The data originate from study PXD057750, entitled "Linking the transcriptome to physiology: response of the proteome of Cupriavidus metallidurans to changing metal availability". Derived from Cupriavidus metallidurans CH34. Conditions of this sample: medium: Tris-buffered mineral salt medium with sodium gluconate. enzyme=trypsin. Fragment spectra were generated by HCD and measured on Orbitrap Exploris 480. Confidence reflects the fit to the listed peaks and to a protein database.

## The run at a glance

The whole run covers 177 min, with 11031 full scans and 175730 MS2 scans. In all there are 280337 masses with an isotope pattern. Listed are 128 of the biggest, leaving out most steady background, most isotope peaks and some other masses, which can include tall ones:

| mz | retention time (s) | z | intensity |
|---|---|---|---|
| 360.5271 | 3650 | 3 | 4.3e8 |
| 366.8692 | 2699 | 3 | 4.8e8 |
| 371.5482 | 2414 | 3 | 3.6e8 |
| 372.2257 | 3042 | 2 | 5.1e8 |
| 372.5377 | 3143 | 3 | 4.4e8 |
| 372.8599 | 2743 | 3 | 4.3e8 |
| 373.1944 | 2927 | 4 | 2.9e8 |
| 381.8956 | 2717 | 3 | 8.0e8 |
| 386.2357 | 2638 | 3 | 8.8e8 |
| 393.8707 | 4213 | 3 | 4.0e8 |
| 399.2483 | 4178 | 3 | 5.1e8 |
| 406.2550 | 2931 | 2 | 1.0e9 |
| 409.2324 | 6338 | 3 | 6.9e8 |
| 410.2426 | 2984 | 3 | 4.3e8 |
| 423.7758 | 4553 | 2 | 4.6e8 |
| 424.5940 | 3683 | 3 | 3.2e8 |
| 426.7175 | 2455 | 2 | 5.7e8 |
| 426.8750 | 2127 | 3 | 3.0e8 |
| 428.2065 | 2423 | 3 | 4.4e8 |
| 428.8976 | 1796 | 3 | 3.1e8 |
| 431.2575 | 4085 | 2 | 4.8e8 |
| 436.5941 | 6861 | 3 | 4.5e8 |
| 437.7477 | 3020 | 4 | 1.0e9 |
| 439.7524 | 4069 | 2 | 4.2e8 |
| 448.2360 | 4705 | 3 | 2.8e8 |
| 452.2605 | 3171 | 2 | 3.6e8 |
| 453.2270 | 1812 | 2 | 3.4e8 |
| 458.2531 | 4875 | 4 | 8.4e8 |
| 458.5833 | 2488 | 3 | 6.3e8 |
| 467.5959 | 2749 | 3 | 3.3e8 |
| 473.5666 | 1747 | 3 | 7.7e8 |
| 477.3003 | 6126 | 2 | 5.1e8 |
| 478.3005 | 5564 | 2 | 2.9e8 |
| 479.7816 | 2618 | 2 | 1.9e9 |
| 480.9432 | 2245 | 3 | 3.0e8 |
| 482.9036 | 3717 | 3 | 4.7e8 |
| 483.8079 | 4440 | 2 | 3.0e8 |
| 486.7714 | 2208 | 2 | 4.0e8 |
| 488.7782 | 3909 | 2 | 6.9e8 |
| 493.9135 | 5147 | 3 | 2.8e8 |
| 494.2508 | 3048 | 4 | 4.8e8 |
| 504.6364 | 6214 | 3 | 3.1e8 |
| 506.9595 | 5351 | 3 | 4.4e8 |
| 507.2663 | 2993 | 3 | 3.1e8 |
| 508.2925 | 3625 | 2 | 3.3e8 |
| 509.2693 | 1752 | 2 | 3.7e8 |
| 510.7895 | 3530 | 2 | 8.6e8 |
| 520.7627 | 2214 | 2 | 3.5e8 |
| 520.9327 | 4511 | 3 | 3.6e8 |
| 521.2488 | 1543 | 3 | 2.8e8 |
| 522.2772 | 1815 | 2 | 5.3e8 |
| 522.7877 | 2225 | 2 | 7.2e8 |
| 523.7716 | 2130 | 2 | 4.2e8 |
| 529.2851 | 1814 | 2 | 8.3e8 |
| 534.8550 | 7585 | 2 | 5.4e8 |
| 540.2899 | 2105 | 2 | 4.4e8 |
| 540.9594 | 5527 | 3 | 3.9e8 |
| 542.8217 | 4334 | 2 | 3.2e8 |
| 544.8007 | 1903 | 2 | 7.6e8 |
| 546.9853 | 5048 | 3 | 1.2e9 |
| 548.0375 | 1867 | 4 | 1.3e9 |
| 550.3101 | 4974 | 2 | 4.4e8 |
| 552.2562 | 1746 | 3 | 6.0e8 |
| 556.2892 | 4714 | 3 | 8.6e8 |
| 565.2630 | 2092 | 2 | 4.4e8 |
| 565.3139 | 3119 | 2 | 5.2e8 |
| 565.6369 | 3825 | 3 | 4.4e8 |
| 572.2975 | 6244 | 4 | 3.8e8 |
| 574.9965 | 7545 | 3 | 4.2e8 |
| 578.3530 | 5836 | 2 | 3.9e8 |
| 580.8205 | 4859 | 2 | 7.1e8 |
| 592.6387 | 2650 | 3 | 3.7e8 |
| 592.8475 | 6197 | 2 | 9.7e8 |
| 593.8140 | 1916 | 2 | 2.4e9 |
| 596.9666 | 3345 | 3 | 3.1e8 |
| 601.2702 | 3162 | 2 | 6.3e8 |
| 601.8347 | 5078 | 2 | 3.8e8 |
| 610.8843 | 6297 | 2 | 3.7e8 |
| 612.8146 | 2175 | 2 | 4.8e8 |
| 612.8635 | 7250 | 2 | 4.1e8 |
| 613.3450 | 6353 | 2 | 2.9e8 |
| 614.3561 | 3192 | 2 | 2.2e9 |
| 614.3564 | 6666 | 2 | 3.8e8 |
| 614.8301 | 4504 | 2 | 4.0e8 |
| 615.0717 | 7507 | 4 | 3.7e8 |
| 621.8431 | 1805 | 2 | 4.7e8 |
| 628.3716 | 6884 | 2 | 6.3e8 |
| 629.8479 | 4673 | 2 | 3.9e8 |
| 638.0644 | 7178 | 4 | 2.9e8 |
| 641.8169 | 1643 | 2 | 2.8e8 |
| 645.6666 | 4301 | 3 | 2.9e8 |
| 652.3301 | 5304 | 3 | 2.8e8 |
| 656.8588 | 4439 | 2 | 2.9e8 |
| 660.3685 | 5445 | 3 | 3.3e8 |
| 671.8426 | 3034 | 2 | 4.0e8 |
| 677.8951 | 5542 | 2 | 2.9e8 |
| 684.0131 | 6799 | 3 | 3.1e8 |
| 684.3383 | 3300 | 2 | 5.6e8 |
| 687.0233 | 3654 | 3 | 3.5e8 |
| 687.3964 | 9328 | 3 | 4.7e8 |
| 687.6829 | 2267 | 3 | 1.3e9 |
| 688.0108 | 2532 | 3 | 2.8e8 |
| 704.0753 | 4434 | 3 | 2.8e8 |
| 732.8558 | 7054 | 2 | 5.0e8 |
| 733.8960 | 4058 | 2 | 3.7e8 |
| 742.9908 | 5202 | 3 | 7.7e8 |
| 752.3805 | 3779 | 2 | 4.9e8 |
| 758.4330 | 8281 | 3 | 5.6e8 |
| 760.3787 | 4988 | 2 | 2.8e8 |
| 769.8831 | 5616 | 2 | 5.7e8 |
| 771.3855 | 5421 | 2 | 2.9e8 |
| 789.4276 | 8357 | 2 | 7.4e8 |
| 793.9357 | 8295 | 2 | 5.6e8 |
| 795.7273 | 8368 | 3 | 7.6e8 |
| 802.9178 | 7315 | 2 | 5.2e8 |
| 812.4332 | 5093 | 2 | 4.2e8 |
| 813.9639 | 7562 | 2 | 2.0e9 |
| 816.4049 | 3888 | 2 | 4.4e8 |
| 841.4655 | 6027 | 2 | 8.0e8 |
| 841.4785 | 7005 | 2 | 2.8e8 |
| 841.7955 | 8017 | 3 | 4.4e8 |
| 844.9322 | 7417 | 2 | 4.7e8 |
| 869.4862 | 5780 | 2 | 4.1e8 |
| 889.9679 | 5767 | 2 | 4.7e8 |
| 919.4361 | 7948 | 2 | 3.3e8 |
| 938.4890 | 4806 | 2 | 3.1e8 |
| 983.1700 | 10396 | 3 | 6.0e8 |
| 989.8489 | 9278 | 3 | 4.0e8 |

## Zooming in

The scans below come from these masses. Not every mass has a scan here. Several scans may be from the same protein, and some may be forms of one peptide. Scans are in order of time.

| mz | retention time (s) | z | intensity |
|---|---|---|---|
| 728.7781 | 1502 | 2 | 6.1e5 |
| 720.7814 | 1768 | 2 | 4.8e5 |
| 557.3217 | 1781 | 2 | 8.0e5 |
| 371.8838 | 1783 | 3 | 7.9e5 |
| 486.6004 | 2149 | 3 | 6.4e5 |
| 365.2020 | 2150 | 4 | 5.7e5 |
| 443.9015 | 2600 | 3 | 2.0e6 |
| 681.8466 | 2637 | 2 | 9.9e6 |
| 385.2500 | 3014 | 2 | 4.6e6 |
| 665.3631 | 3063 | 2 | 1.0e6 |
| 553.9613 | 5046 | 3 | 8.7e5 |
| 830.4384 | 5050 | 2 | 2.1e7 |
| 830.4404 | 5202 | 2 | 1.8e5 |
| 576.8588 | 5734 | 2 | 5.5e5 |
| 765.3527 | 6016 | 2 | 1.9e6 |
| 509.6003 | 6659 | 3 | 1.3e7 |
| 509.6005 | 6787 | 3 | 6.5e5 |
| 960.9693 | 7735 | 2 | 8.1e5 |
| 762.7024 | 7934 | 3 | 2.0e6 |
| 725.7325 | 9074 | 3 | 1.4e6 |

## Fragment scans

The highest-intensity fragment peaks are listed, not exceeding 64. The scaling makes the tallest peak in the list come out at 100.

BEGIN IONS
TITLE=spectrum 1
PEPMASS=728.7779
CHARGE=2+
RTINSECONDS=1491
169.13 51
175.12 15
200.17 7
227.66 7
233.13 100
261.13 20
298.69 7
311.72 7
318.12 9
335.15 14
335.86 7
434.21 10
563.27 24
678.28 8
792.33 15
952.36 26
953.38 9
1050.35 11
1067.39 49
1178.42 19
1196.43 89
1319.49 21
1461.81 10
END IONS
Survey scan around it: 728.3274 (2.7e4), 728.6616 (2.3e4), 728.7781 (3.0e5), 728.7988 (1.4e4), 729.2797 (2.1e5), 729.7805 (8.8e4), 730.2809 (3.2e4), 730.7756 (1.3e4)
Fragment ions: 175.12 -> y1, 233.13 -> a2, 261.13 -> b2, 318.12 -> y2-NH3, 335.15 -> y2, 434.21 -> y3, 563.27 -> y4, 678.28 -> y5, 792.33 -> y6, 952.36 -> y7, 1050.35 -> y8-NH3, 1067.39 -> y8, 1178.42 -> y9-H2O, 1196.43 -> y9
Proposed peptides:
1) M[+15.9949]IEDC[+57.0215]NDEVC[+57.0215]R: 99%
Protein: Transcriptional regulator, LuxR family (Rmet_1152, Q1LP88)

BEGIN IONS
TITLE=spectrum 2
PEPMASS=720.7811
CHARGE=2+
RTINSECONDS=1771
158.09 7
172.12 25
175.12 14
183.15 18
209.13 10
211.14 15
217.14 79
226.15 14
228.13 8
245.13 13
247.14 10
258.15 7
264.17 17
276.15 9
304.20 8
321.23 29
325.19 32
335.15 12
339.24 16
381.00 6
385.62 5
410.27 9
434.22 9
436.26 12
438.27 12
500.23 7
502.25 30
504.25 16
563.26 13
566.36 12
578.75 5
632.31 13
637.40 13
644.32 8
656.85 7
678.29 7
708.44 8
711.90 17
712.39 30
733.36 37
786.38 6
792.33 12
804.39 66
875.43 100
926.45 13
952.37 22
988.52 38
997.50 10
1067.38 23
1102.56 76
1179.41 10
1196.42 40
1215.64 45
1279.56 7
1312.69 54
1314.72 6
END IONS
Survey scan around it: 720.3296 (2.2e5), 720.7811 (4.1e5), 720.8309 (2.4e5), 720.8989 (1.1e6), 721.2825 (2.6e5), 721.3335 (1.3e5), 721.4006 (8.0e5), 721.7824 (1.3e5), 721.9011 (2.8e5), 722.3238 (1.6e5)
Against scan 1, the neutral mass is about 15.99 Da lighter. The peaks in common include that scan's y2, y3, y4, y5, y6, y7, y8 and y9. Shifted by that mass: that scan's b2 to 245.13.
Fragment ions: 158.09 -> y1-NH3, 175.12 -> y1, 217.14 -> a2, 245.13 -> b2, 335.15 -> y2, 434.22 -> y3, 563.26 -> y4, 678.29 -> y5, 792.33 -> y6, 952.37 -> y7, 1067.38 -> y8, 1179.41 -> y9-NH3, 1196.42 -> y9
Proposed peptides:
1) MIEDC[+57.0215]NDEVC[+57.0215]R: 99%
Protein: Transcriptional regulator, LuxR family (Rmet_1152, Q1LP88)
Further peaks fit a co-eluting peptide: KPLNLAATQGGASGR/2 at m/z 720.90, with 226.15 -> b2, 339.24 -> b3, 504.25 -> y6, 632.31 -> y7, 637.40 -> b6, 733.36 -> y8, 804.39 -> y9, 875.43 -> y10, 988.52 -> y11, 1102.56 -> y12, 1215.64 -> y13, 1312.69 -> y14

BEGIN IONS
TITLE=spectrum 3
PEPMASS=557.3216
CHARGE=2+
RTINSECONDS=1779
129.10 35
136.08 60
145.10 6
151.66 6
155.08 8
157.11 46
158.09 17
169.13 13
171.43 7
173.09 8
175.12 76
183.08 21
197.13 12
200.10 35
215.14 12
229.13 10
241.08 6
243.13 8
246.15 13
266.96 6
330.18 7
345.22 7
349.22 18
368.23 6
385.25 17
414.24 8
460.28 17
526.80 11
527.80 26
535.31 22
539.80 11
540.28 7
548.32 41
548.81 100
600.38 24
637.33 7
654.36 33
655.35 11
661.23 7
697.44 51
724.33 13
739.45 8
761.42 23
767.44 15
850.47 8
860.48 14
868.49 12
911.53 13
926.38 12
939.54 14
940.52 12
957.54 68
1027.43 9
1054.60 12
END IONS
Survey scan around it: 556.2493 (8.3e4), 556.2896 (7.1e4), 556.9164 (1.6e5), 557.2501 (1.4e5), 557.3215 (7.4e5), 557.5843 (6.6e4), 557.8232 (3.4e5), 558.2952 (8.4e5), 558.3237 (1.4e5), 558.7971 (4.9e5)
Fragment ions: 145.10 -> internal TA-CO, 155.08 -> internal TA-H2O, 157.11 -> y1-H2O, 158.09 -> y1-NH3, 169.13 -> internal PV-CO, 173.09 -> internal TA, 175.12 -> y1, 197.13 -> internal PV, 215.14 -> internal LT, 229.13 -> y2-NH3, 243.13 -> internal EL, 246.15 -> y2, 330.18 -> y3-NH3, 460.28 -> y4, 548.32 -> precursor-H2O(2+), 548.81 -> precursor-NH3(2+), 637.33 -> b6-NH3, 654.36 -> b6, 761.42 -> y7, 767.44 -> b7, 850.47 -> b8-H2O, 860.48 -> y8, 868.49 -> b8, 911.53 -> a9, 939.54 -> b9, 940.52 -> y9-NH3, 957.54 -> y9
Proposed peptides:
1) RPVTAELTAR: 99%
Protein: Transcriptional regulator, LuxR family (Rmet_1152, Q1LP88)

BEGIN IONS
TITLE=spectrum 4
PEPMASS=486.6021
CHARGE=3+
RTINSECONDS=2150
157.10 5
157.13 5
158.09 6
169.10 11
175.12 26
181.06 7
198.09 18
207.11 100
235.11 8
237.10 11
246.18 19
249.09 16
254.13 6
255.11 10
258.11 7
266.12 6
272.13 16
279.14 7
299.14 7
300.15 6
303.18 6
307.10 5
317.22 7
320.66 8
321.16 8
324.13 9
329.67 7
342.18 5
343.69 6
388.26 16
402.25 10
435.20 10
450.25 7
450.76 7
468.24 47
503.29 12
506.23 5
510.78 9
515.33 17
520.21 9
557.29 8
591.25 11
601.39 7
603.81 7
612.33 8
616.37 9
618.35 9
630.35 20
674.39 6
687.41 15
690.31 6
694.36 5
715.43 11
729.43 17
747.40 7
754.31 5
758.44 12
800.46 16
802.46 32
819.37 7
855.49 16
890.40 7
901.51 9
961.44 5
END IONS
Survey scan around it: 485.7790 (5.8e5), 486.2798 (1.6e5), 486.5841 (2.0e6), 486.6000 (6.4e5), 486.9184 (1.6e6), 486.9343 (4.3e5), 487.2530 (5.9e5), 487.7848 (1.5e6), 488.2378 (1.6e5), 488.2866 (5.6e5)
Fragment ions: 158.09 -> y1-NH3, 175.12 -> y1, 279.14 -> b5(2+), 303.18 -> y2, 320.66 -> b6-H2O(2+), 321.16 -> b6-NH3(2+), 329.67 -> b6(2+), 402.25 -> y3, 510.78 -> y9-H2O(2+), 515.33 -> y4, 557.29 -> b5, 630.35 -> y5, 729.43 -> y6, 800.46 -> y7, 901.51 -> y8
Proposed peptides:
1) KYGAHTAVDLVQR: 99%
Protein: Transcriptional regulator, LuxR family (Rmet_1152, Q1LP88)

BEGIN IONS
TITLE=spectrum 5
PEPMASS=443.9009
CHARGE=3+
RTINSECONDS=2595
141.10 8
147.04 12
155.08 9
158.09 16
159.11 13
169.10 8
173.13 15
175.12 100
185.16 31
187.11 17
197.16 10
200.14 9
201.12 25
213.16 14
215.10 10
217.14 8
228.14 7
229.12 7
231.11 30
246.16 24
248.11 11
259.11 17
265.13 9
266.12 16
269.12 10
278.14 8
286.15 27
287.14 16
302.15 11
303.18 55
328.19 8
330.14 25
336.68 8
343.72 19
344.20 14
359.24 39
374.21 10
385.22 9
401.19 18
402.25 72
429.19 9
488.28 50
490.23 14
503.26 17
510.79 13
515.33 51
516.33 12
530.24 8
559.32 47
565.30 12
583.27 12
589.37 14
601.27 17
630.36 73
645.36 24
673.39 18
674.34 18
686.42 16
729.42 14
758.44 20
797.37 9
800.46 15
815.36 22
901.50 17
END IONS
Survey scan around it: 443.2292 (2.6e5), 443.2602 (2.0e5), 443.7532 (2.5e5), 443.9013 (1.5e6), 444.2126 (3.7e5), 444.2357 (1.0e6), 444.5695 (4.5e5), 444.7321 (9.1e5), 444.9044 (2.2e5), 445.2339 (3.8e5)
Relative to scan 4, this peptide measures about 128.10 Da lighter. Recurring here: that scan's y1, y2, y3, y4, y5, y6, y7 and y8. Moved by the same mass: that scan's b5 to 429.19 (b4 here).
Fragment ions: 158.09 -> y1-NH3, 175.12 -> y1, 185.16 -> internal LV-CO, 187.11 -> internal VD-CO, 200.14 -> internal VQ-CO, 213.16 -> internal LV, 215.10 -> internal VD, 228.14 -> internal VQ, 266.12 -> internal GAH, 286.15 -> y2-NH3, 303.18 -> y2, 328.19 -> internal VDL, 385.22 -> y3-NH3, 401.19 -> a4, 402.25 -> y3, 429.19 -> b4, 510.79 -> y9-H2O(2+), 515.33 -> y4, 530.24 -> b5, 583.27 -> b6-H2O, 601.27 -> b6, 630.36 -> y5, 729.42 -> y6, 800.46 -> y7, 815.36 -> b8, 901.50 -> y8
Proposed peptides:
1) YGAHTAVDLVQR: 99%
Protein: Transcriptional regulator, LuxR family (Rmet_1152, Q1LP88)

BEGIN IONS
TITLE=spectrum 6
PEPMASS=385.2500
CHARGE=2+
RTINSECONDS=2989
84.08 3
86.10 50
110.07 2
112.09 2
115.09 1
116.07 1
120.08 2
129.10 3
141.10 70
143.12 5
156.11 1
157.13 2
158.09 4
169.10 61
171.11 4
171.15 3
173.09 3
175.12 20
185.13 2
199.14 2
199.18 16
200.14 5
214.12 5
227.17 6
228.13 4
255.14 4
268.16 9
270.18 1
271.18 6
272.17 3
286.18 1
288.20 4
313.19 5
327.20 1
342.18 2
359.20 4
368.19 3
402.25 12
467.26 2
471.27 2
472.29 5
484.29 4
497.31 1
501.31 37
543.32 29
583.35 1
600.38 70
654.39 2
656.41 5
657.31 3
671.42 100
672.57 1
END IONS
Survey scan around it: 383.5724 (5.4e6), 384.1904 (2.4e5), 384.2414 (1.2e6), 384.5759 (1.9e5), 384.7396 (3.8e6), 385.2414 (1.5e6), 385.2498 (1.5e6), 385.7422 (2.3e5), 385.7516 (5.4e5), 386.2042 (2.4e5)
Fragment ions: 86.10 -> immonium L/I, 112.09 -> immonium R-NH3, 158.09 -> y1-NH3, 175.12 -> y1, 199.18 -> a2, 227.17 -> b2, 228.13 -> y4-NH3(2+), 255.14 -> y2-NH3, 272.17 -> y2, 342.18 -> y3-NH3, 359.20 -> y3, 472.29 -> y4, 543.32 -> y5, 656.41 -> y6
Proposed peptides:
1) LLAISPR: 99%
Protein: Transcriptional regulator, LuxR family (Rmet_1152, Q1LP88)

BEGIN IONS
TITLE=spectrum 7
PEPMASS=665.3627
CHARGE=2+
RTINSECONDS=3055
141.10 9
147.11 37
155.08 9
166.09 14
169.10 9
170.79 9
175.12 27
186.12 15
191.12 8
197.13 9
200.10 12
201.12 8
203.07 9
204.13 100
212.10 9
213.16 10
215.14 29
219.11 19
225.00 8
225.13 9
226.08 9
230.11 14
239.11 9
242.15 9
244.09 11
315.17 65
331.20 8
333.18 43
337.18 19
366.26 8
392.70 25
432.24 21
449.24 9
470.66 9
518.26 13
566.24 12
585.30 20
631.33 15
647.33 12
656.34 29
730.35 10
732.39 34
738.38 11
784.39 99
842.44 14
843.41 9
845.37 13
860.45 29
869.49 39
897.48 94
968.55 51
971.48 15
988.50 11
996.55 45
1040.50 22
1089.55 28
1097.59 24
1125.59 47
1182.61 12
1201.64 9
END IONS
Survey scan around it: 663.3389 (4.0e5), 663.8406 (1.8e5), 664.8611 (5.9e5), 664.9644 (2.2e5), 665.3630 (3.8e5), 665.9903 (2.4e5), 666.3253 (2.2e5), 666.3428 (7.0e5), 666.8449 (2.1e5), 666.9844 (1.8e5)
Fragment ions: 147.11 -> y1, 186.12 -> y2-H2O, 200.10 -> internal AQ, 204.13 -> y2, 213.16 -> internal LV, 242.15 -> internal QL, 315.17 -> y3-H2O, 333.18 -> y3, 392.70 -> b7(2+), 432.24 -> y4, 449.24 -> b8(2+), 585.30 -> b5, 656.34 -> b6, 784.39 -> b7, 897.48 -> b8, 968.55 -> a9, 996.55 -> b9, 1097.59 -> a10, 1125.59 -> b10, 1182.61 -> b11
Proposed peptides:
1) ERDIAAQLVEGK selected as M+1: 98%
Protein: Transcriptional regulator, LuxR family (Rmet_1152, Q1LP88)

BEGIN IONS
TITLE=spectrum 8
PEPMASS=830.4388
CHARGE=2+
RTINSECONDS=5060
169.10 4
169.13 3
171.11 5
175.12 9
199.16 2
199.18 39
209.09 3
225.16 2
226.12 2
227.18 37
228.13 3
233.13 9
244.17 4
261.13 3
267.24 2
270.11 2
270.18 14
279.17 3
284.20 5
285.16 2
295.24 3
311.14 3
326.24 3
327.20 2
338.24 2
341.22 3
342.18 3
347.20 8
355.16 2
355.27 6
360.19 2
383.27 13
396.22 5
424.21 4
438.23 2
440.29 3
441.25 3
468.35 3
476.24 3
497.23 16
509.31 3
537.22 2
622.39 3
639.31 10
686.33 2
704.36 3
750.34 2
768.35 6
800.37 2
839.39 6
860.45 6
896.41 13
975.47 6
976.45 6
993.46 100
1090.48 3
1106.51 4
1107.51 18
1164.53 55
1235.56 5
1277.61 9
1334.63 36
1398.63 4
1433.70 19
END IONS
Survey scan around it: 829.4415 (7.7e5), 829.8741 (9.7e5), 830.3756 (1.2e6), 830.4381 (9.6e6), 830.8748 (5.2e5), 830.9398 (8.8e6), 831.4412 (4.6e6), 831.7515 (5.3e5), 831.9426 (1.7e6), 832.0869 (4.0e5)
Fragment ions: 171.11 -> internal GL, 175.12 -> y1, 199.18 -> a2, 226.12 -> internal PGA, 227.18 -> b2, 228.13 -> internal GLG, 270.18 -> internal IVG, 285.16 -> internal LGN, 326.24 -> b3, 327.20 -> internal VGLG, 342.18 -> internal GLGN, 347.20 -> y3, 355.16 -> internal PGAE, 355.27 -> a4, 383.27 -> b4, 476.24 -> y4, 497.23 -> y9(2+), 639.31 -> y5, 750.34 -> y6-H2O, 768.35 -> y6, 839.39 -> y7, 896.41 -> y8, 993.46 -> y9, 1090.48 -> y10-NH3, 1107.51 -> y10, 1164.53 -> y11, 1277.61 -> y12, 1334.63 -> y13, 1433.70 -> y14
Proposed peptides:
1) LIVGLGNPGAEYEATR: 99%
Protein: Peptidyl-tRNA hydrolase (pth, Q1LRQ3)
Further peaks fit a co-eluting peptide: M[+15.9949]LYEMDGVSEELAR/2 at m/z 829.87, with 261.13 -> b2, 704.36 -> y6, 860.45 -> y8, 975.47 -> y9, 1106.51 -> y10, 1235.56 -> y11, 1398.63 -> y12

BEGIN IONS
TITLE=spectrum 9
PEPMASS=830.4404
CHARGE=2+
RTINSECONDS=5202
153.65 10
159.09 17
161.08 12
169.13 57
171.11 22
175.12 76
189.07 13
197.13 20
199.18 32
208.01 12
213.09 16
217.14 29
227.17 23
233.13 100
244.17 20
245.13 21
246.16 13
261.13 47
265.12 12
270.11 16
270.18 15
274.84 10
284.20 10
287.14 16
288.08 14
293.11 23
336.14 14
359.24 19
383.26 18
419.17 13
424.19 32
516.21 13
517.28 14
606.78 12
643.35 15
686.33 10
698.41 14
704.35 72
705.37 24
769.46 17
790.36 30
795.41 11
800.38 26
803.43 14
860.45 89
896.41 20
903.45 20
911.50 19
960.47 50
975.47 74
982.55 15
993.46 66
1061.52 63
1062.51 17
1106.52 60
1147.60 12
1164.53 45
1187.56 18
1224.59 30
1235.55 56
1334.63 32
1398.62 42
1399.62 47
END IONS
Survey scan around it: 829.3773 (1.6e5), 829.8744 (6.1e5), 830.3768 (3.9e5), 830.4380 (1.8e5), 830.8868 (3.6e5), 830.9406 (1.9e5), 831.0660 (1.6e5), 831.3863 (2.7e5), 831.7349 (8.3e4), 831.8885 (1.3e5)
The same precursor as scan 8, but 2 min later. Recurring here: scan 8's b2, b4, y1, y8, y9, y11 and y13.
Fragment ions: 175.12 -> y1, 199.18 -> a2, 227.17 -> b2, 270.18 -> internal IVG, 383.26 -> b4, 896.41 -> y8, 993.46 -> y9, 1164.53 -> y11, 1334.63 -> y13
Proposed peptides:
1) LIVGLGNPGAEYEATR: 90%
Protein: Peptidyl-tRNA hydrolase (pth, Q1LRQ3)
Further peaks fit a co-eluting peptide: M[+15.9949]LYEMDGVSEELAR/2 at m/z 829.87, with 246.16 -> y2, 261.13 -> b2, 359.24 -> y3, 424.19 -> b3, 704.35 -> y6, 803.43 -> y7, 860.45 -> y8, 975.47 -> y9, 1106.52 -> y10, 1235.55 -> y11, 1398.62 -> y12

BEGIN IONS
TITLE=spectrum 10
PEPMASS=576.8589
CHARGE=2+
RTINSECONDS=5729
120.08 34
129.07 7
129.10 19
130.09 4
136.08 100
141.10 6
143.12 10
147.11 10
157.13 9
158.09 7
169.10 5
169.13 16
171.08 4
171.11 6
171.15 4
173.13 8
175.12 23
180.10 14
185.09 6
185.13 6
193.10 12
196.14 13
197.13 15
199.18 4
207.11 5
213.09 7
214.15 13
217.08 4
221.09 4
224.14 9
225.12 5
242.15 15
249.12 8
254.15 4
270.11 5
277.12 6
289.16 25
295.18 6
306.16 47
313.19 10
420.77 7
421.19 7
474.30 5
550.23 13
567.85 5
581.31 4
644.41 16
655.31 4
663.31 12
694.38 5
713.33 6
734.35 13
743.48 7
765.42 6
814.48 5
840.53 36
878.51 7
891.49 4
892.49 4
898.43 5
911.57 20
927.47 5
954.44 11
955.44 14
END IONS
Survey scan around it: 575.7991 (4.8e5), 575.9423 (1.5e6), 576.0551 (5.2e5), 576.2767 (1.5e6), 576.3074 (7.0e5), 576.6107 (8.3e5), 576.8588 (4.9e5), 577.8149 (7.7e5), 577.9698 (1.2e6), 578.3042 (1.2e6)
Fragment ions: 158.09 -> y1-NH3, 175.12 -> y1, 214.15 -> a2, 224.14 -> b2-H2O, 225.12 -> b2-NH3, 242.15 -> b2, 254.15 -> internal PVG, 295.18 -> b3-H2O, 313.19 -> b3, 420.77 -> y8(2+), 474.30 -> y4, 567.85 -> precursor-H2O(2+), 644.41 -> y6, 743.48 -> y7, 840.53 -> y8, 911.57 -> y9
Proposed peptides:
1) QLAPVGLVLSR: 99%
Protein: Transcriptional regulator, LuxR family (Rmet_1152, Q1LP88)

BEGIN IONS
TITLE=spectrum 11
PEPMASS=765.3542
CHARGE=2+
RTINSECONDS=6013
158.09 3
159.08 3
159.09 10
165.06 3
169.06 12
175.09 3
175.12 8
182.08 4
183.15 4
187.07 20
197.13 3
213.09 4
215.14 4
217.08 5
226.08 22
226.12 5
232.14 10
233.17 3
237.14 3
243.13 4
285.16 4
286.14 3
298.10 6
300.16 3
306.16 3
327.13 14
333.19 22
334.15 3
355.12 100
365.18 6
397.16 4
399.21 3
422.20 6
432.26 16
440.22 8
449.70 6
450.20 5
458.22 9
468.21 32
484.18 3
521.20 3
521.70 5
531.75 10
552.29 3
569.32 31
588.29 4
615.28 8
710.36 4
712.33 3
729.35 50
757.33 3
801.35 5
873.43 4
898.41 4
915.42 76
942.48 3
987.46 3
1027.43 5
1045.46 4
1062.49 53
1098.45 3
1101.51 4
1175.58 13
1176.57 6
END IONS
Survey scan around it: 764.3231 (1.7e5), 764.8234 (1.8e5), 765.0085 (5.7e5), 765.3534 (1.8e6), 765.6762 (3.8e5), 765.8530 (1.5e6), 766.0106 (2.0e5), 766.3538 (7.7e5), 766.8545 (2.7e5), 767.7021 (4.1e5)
Fragment ions: 158.09 -> y1-NH3, 159.08 -> internal TG, 159.09 -> immonium W, 169.06 -> b2, 175.12 -> y1, 187.07 -> internal GE, 215.14 -> internal EL-CO, 226.08 -> b3, 232.14 -> y2, 237.14 -> internal HV, 243.13 -> internal EL, 298.10 -> internal C[+57.0215]H, 300.16 -> internal GEL, 306.16 -> internal FW-CO, 327.13 -> a4, 333.19 -> y3, 334.15 -> internal FW, 355.12 -> b4, 365.18 -> y6(2+), 397.16 -> internal C[+57.0215]HV, 432.26 -> y4, 440.22 -> a5, 449.70 -> y7-NH3(2+), 450.20 -> b5-H2O, 458.22 -> y7(2+), 468.21 -> b5, 484.18 -> internal WC[+57.0215]H, 531.75 -> y8(2+), 552.29 -> y5-NH3, 569.32 -> y5, 588.29 -> y9(2+), 615.28 -> b6, 712.33 -> y6-NH3, 729.35 -> y6, 801.35 -> b7, 915.42 -> y7, 1062.49 -> y8, 1098.45 -> b9, 1175.58 -> y9
Proposed peptides:
1) AN[-17.0265]GELFWC[+57.0215]HVTGR: 75%
Protein: Transcriptional regulator, LuxR family (Rmet_1152, Q1LP88), if the peptide is right

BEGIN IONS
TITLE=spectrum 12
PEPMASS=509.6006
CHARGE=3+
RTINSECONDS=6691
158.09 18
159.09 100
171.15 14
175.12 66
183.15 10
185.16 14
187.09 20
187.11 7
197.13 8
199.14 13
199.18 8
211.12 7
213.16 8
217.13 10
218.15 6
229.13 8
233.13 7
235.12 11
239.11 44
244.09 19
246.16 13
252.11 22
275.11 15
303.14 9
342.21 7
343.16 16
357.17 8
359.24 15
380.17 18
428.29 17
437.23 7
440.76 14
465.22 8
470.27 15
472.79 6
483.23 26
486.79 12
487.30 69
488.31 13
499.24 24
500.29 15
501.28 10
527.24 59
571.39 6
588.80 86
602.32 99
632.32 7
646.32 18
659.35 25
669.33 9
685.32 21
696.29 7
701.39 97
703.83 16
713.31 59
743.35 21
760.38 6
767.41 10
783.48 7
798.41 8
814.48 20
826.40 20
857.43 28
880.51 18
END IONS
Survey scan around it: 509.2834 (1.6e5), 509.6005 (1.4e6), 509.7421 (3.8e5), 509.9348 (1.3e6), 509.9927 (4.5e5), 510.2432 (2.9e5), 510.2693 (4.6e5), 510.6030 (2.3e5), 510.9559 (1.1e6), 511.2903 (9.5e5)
Fragment ions: 158.09 -> y1-NH3, 159.09 -> immonium W, 175.12 -> y1, 185.16 -> internal LV-CO, 213.16 -> internal LV, 229.13 -> y2-NH3, 244.09 -> internal DQ, 246.16 -> y2, 252.11 -> b2, 342.21 -> y3-NH3, 343.16 -> internal VDQ, 357.17 -> internal DQL, 359.24 -> y3, 380.17 -> b4, 470.27 -> y4-NH3, 487.30 -> y4, 499.24 -> a5, 527.24 -> b5, 602.32 -> y5, 632.32 -> b11-H2O(2+), 685.32 -> a6, 696.29 -> b6-NH3, 701.39 -> y6, 713.31 -> b6, 798.41 -> a7, 814.48 -> y7, 826.40 -> b7
Proposed peptides:
1) HNAGFWLVDQLAR: 99%
Protein: Peptidyl-tRNA hydrolase (pth, Q1LRQ3)

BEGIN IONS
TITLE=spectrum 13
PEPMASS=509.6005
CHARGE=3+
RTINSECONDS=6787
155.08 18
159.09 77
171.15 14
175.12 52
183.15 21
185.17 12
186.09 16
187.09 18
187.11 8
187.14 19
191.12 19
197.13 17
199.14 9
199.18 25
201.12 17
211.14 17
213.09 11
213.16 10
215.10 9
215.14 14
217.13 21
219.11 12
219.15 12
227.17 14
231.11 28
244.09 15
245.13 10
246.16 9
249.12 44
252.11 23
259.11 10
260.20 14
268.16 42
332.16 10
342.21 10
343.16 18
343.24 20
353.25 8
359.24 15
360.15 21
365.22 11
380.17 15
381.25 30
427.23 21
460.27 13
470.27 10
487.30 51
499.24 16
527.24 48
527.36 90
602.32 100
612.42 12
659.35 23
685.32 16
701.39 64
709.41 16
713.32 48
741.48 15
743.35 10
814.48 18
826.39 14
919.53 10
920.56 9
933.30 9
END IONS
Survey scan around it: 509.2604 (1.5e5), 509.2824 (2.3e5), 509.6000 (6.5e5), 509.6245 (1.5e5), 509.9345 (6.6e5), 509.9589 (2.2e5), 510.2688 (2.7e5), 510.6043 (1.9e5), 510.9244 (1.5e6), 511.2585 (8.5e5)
Same precursor as scan 12, but 2 min later. The peaks in common include scan 12's b7, y1, y2, y3, y4, y5, y6 and y7.
Fragment ions: 159.09 -> immonium W, 175.12 -> y1, 246.16 -> y2, 252.11 -> b2, 342.21 -> y3-NH3, 343.16 -> internal VDQ, 359.24 -> y3, 380.17 -> b4, 470.27 -> y4-NH3, 487.30 -> y4, 499.24 -> a5, 527.24 -> b5, 602.32 -> y5, 685.32 -> a6, 701.39 -> y6, 713.32 -> b6, 814.48 -> y7, 826.39 -> b7
Proposed peptides:
1) HNAGFWLVDQLAR: 99%
Protein: Peptidyl-tRNA hydrolase (pth, Q1LRQ3)

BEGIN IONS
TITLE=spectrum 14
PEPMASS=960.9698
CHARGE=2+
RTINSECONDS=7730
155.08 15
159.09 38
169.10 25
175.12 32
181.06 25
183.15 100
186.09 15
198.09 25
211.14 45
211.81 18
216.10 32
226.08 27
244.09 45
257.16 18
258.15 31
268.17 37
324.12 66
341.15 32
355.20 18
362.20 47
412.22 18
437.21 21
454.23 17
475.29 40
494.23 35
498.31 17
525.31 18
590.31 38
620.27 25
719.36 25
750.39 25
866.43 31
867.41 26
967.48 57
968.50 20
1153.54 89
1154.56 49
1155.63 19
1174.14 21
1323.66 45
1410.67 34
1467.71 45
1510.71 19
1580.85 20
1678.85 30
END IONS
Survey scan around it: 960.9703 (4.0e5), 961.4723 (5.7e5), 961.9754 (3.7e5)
Fragment ions: 159.09 -> immonium W, 183.15 -> internal PL-CO, 211.14 -> internal PL, 216.10 -> a2, 226.08 -> b2-H2O, 244.09 -> b2, 257.16 -> y2-H2O, 258.15 -> y2-NH3, 268.17 -> internal PLG, 324.12 -> b3-NH3, 341.15 -> b3, 355.20 -> internal PLGS, 362.20 -> y3, 437.21 -> b4-NH3, 454.23 -> b4, 475.29 -> y4, 494.23 -> b5-NH3, 525.31 -> internal PLGSGI, 590.31 -> y5, 719.36 -> y6, 750.39 -> b8-H2O, 866.43 -> y7, 967.48 -> y8, 1153.54 -> y9, 1323.66 -> y11, 1410.67 -> y12, 1467.71 -> y13
Proposed peptides:
1) QDPLGSGIWTFEDLSQK: 99%
Protein: Transcriptional regulator, LuxR family (Rmet_1152, Q1LP88)

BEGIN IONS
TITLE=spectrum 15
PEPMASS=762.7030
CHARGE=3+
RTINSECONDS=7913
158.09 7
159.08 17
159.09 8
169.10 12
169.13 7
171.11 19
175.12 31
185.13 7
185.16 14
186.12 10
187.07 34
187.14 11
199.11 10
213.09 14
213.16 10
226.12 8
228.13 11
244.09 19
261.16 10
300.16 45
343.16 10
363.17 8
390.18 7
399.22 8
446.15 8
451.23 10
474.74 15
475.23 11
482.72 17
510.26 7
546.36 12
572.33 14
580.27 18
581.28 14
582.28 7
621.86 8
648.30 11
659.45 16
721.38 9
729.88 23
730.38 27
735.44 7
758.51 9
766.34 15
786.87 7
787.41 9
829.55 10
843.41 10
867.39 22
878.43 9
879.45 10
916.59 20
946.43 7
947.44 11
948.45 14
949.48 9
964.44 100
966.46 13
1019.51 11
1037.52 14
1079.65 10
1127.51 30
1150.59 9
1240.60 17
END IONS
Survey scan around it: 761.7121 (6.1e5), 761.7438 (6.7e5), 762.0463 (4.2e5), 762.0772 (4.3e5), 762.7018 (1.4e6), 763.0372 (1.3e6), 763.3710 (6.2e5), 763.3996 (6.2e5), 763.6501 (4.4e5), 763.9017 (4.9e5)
Fragment ions: 158.09 -> y1-NH3, 159.08 -> a2, 171.11 -> internal PT-CO, 175.12 -> y1, 185.13 -> internal AL, 185.16 -> internal LV-CO, 187.07 -> b2, 199.11 -> internal PT, 213.16 -> internal LV, 226.12 -> y3(2+), 228.13 -> internal QV, 300.16 -> b3, 363.17 -> internal SFQ, 399.22 -> b4, 451.23 -> y3, 482.72 -> y8(2+), 580.27 -> y4, 766.34 -> y6, 867.39 -> y7, 946.43 -> y8-H2O, 947.44 -> b9, 964.44 -> y8, 1127.51 -> y9, 1240.60 -> y10
Proposed peptides:
1) DALVGESFQVLYPTADEFER: 99%
Protein: Transcriptional regulator, LuxR family (Rmet_1152, Q1LP88)

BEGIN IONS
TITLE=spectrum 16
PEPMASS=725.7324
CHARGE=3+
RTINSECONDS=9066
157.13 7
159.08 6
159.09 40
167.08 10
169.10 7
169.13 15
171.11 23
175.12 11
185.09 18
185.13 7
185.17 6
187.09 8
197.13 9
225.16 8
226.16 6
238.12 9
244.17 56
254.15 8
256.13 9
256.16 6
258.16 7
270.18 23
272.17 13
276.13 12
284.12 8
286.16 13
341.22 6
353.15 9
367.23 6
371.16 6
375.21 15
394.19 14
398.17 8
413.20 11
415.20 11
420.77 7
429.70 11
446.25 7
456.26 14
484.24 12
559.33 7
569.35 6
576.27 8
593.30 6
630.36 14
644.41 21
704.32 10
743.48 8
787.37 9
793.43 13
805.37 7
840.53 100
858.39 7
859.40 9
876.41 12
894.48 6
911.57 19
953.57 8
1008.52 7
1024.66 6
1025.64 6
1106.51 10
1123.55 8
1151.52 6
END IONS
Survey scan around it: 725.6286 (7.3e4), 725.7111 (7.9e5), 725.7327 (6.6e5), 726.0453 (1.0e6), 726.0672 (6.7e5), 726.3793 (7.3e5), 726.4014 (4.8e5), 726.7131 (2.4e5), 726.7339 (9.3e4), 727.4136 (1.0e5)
Relative to scan 10, this peptide measures about 1022.47 Da heavier. The peaks in common include that scan's y1, y6, y7, y8, y8(2+) and y9.
Fragment ions: 167.08 -> b2-H2O, 175.12 -> y1, 185.09 -> b2, 254.15 -> internal PVG, 270.18 -> a3, 367.23 -> internal PVGL, 413.20 -> b4, 420.77 -> y8(2+), 576.27 -> b5, 644.41 -> y6, 704.32 -> b6, 743.48 -> y7, 787.37 -> b7-H2O, 805.37 -> b7, 840.53 -> y8, 858.39 -> b8-H2O, 876.41 -> b8, 911.57 -> y9, 1024.66 -> y10
Proposed peptides:
1) PSIDYQTAFQLAPVGLVLSR: 99%
Protein: Transcriptional regulator, LuxR family (Rmet_1152, Q1LP88)

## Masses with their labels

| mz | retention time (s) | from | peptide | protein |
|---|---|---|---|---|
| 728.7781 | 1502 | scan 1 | M[+15.9949]IEDC[+57.0215]NDEVC[+57.0215]R | Transcriptional regulator, LuxR family (Q1LP88) |
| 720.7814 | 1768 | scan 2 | MIEDC[+57.0215]NDEVC[+57.0215]R | Transcriptional regulator, LuxR family (Q1LP88) |
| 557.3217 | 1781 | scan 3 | RPVTAELTAR | Transcriptional regulator, LuxR family (Q1LP88) |
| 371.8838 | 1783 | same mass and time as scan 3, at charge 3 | RPVTAELTAR | Transcriptional regulator, LuxR family (Q1LP88) |
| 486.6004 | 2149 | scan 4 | KYGAHTAVDLVQR | Transcriptional regulator, LuxR family (Q1LP88) |
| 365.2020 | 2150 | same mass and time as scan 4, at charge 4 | KYGAHTAVDLVQR | Transcriptional regulator, LuxR family (Q1LP88) |
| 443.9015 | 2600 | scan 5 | YGAHTAVDLVQR | Transcriptional regulator, LuxR family (Q1LP88) |
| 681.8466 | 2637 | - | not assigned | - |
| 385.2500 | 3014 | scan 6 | LLAISPR | Transcriptional regulator, LuxR family (Q1LP88) |
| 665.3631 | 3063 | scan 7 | ERDIAAQLVEGK selected as M+1 | Transcriptional regulator, LuxR family (Q1LP88) |
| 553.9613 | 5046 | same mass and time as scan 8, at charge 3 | LIVGLGNPGAEYEATR | pth |
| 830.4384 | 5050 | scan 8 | LIVGLGNPGAEYEATR | pth |
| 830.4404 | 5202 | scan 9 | LIVGLGNPGAEYEATR | pth |
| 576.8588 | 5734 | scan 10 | QLAPVGLVLSR | Transcriptional regulator, LuxR family (Q1LP88) |
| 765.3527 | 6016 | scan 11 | AN[-17.0265]GELFWC[+57.0215]HVTGR (uncertain) | Transcriptional regulator, LuxR family (Q1LP88), if the peptide is right |
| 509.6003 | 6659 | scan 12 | HNAGFWLVDQLAR | pth |
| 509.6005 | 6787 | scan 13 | HNAGFWLVDQLAR | pth |
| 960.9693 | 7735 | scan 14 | QDPLGSGIWTFEDLSQK | Transcriptional regulator, LuxR family (Q1LP88) |
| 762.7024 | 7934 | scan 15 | DALVGESFQVLYPTADEFER | Transcriptional regulator, LuxR family (Q1LP88) |
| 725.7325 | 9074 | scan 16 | PSIDYQTAFQLAPVGLVLSR | Transcriptional regulator, LuxR family (Q1LP88) |

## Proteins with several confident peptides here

- Scans 1, 2, 3, 4, 5, 6, 7, 10, 14, 15 and 16: 10 peptides of Transcriptional regulator, LuxR family (Rmet_1152, Q1LP88). These scans cover residues 2-21, 24-34, 41-60, 101-139, 147-153 and 165-177 of its 181 residues. Scan 11 may belong here too.
- Scans 8, 9, 12 and 13: 2 peptides of Peptidyl-tRNA hydrolase (pth, Q1LRQ3). These scans cover residues 4-32 of its 198 residues.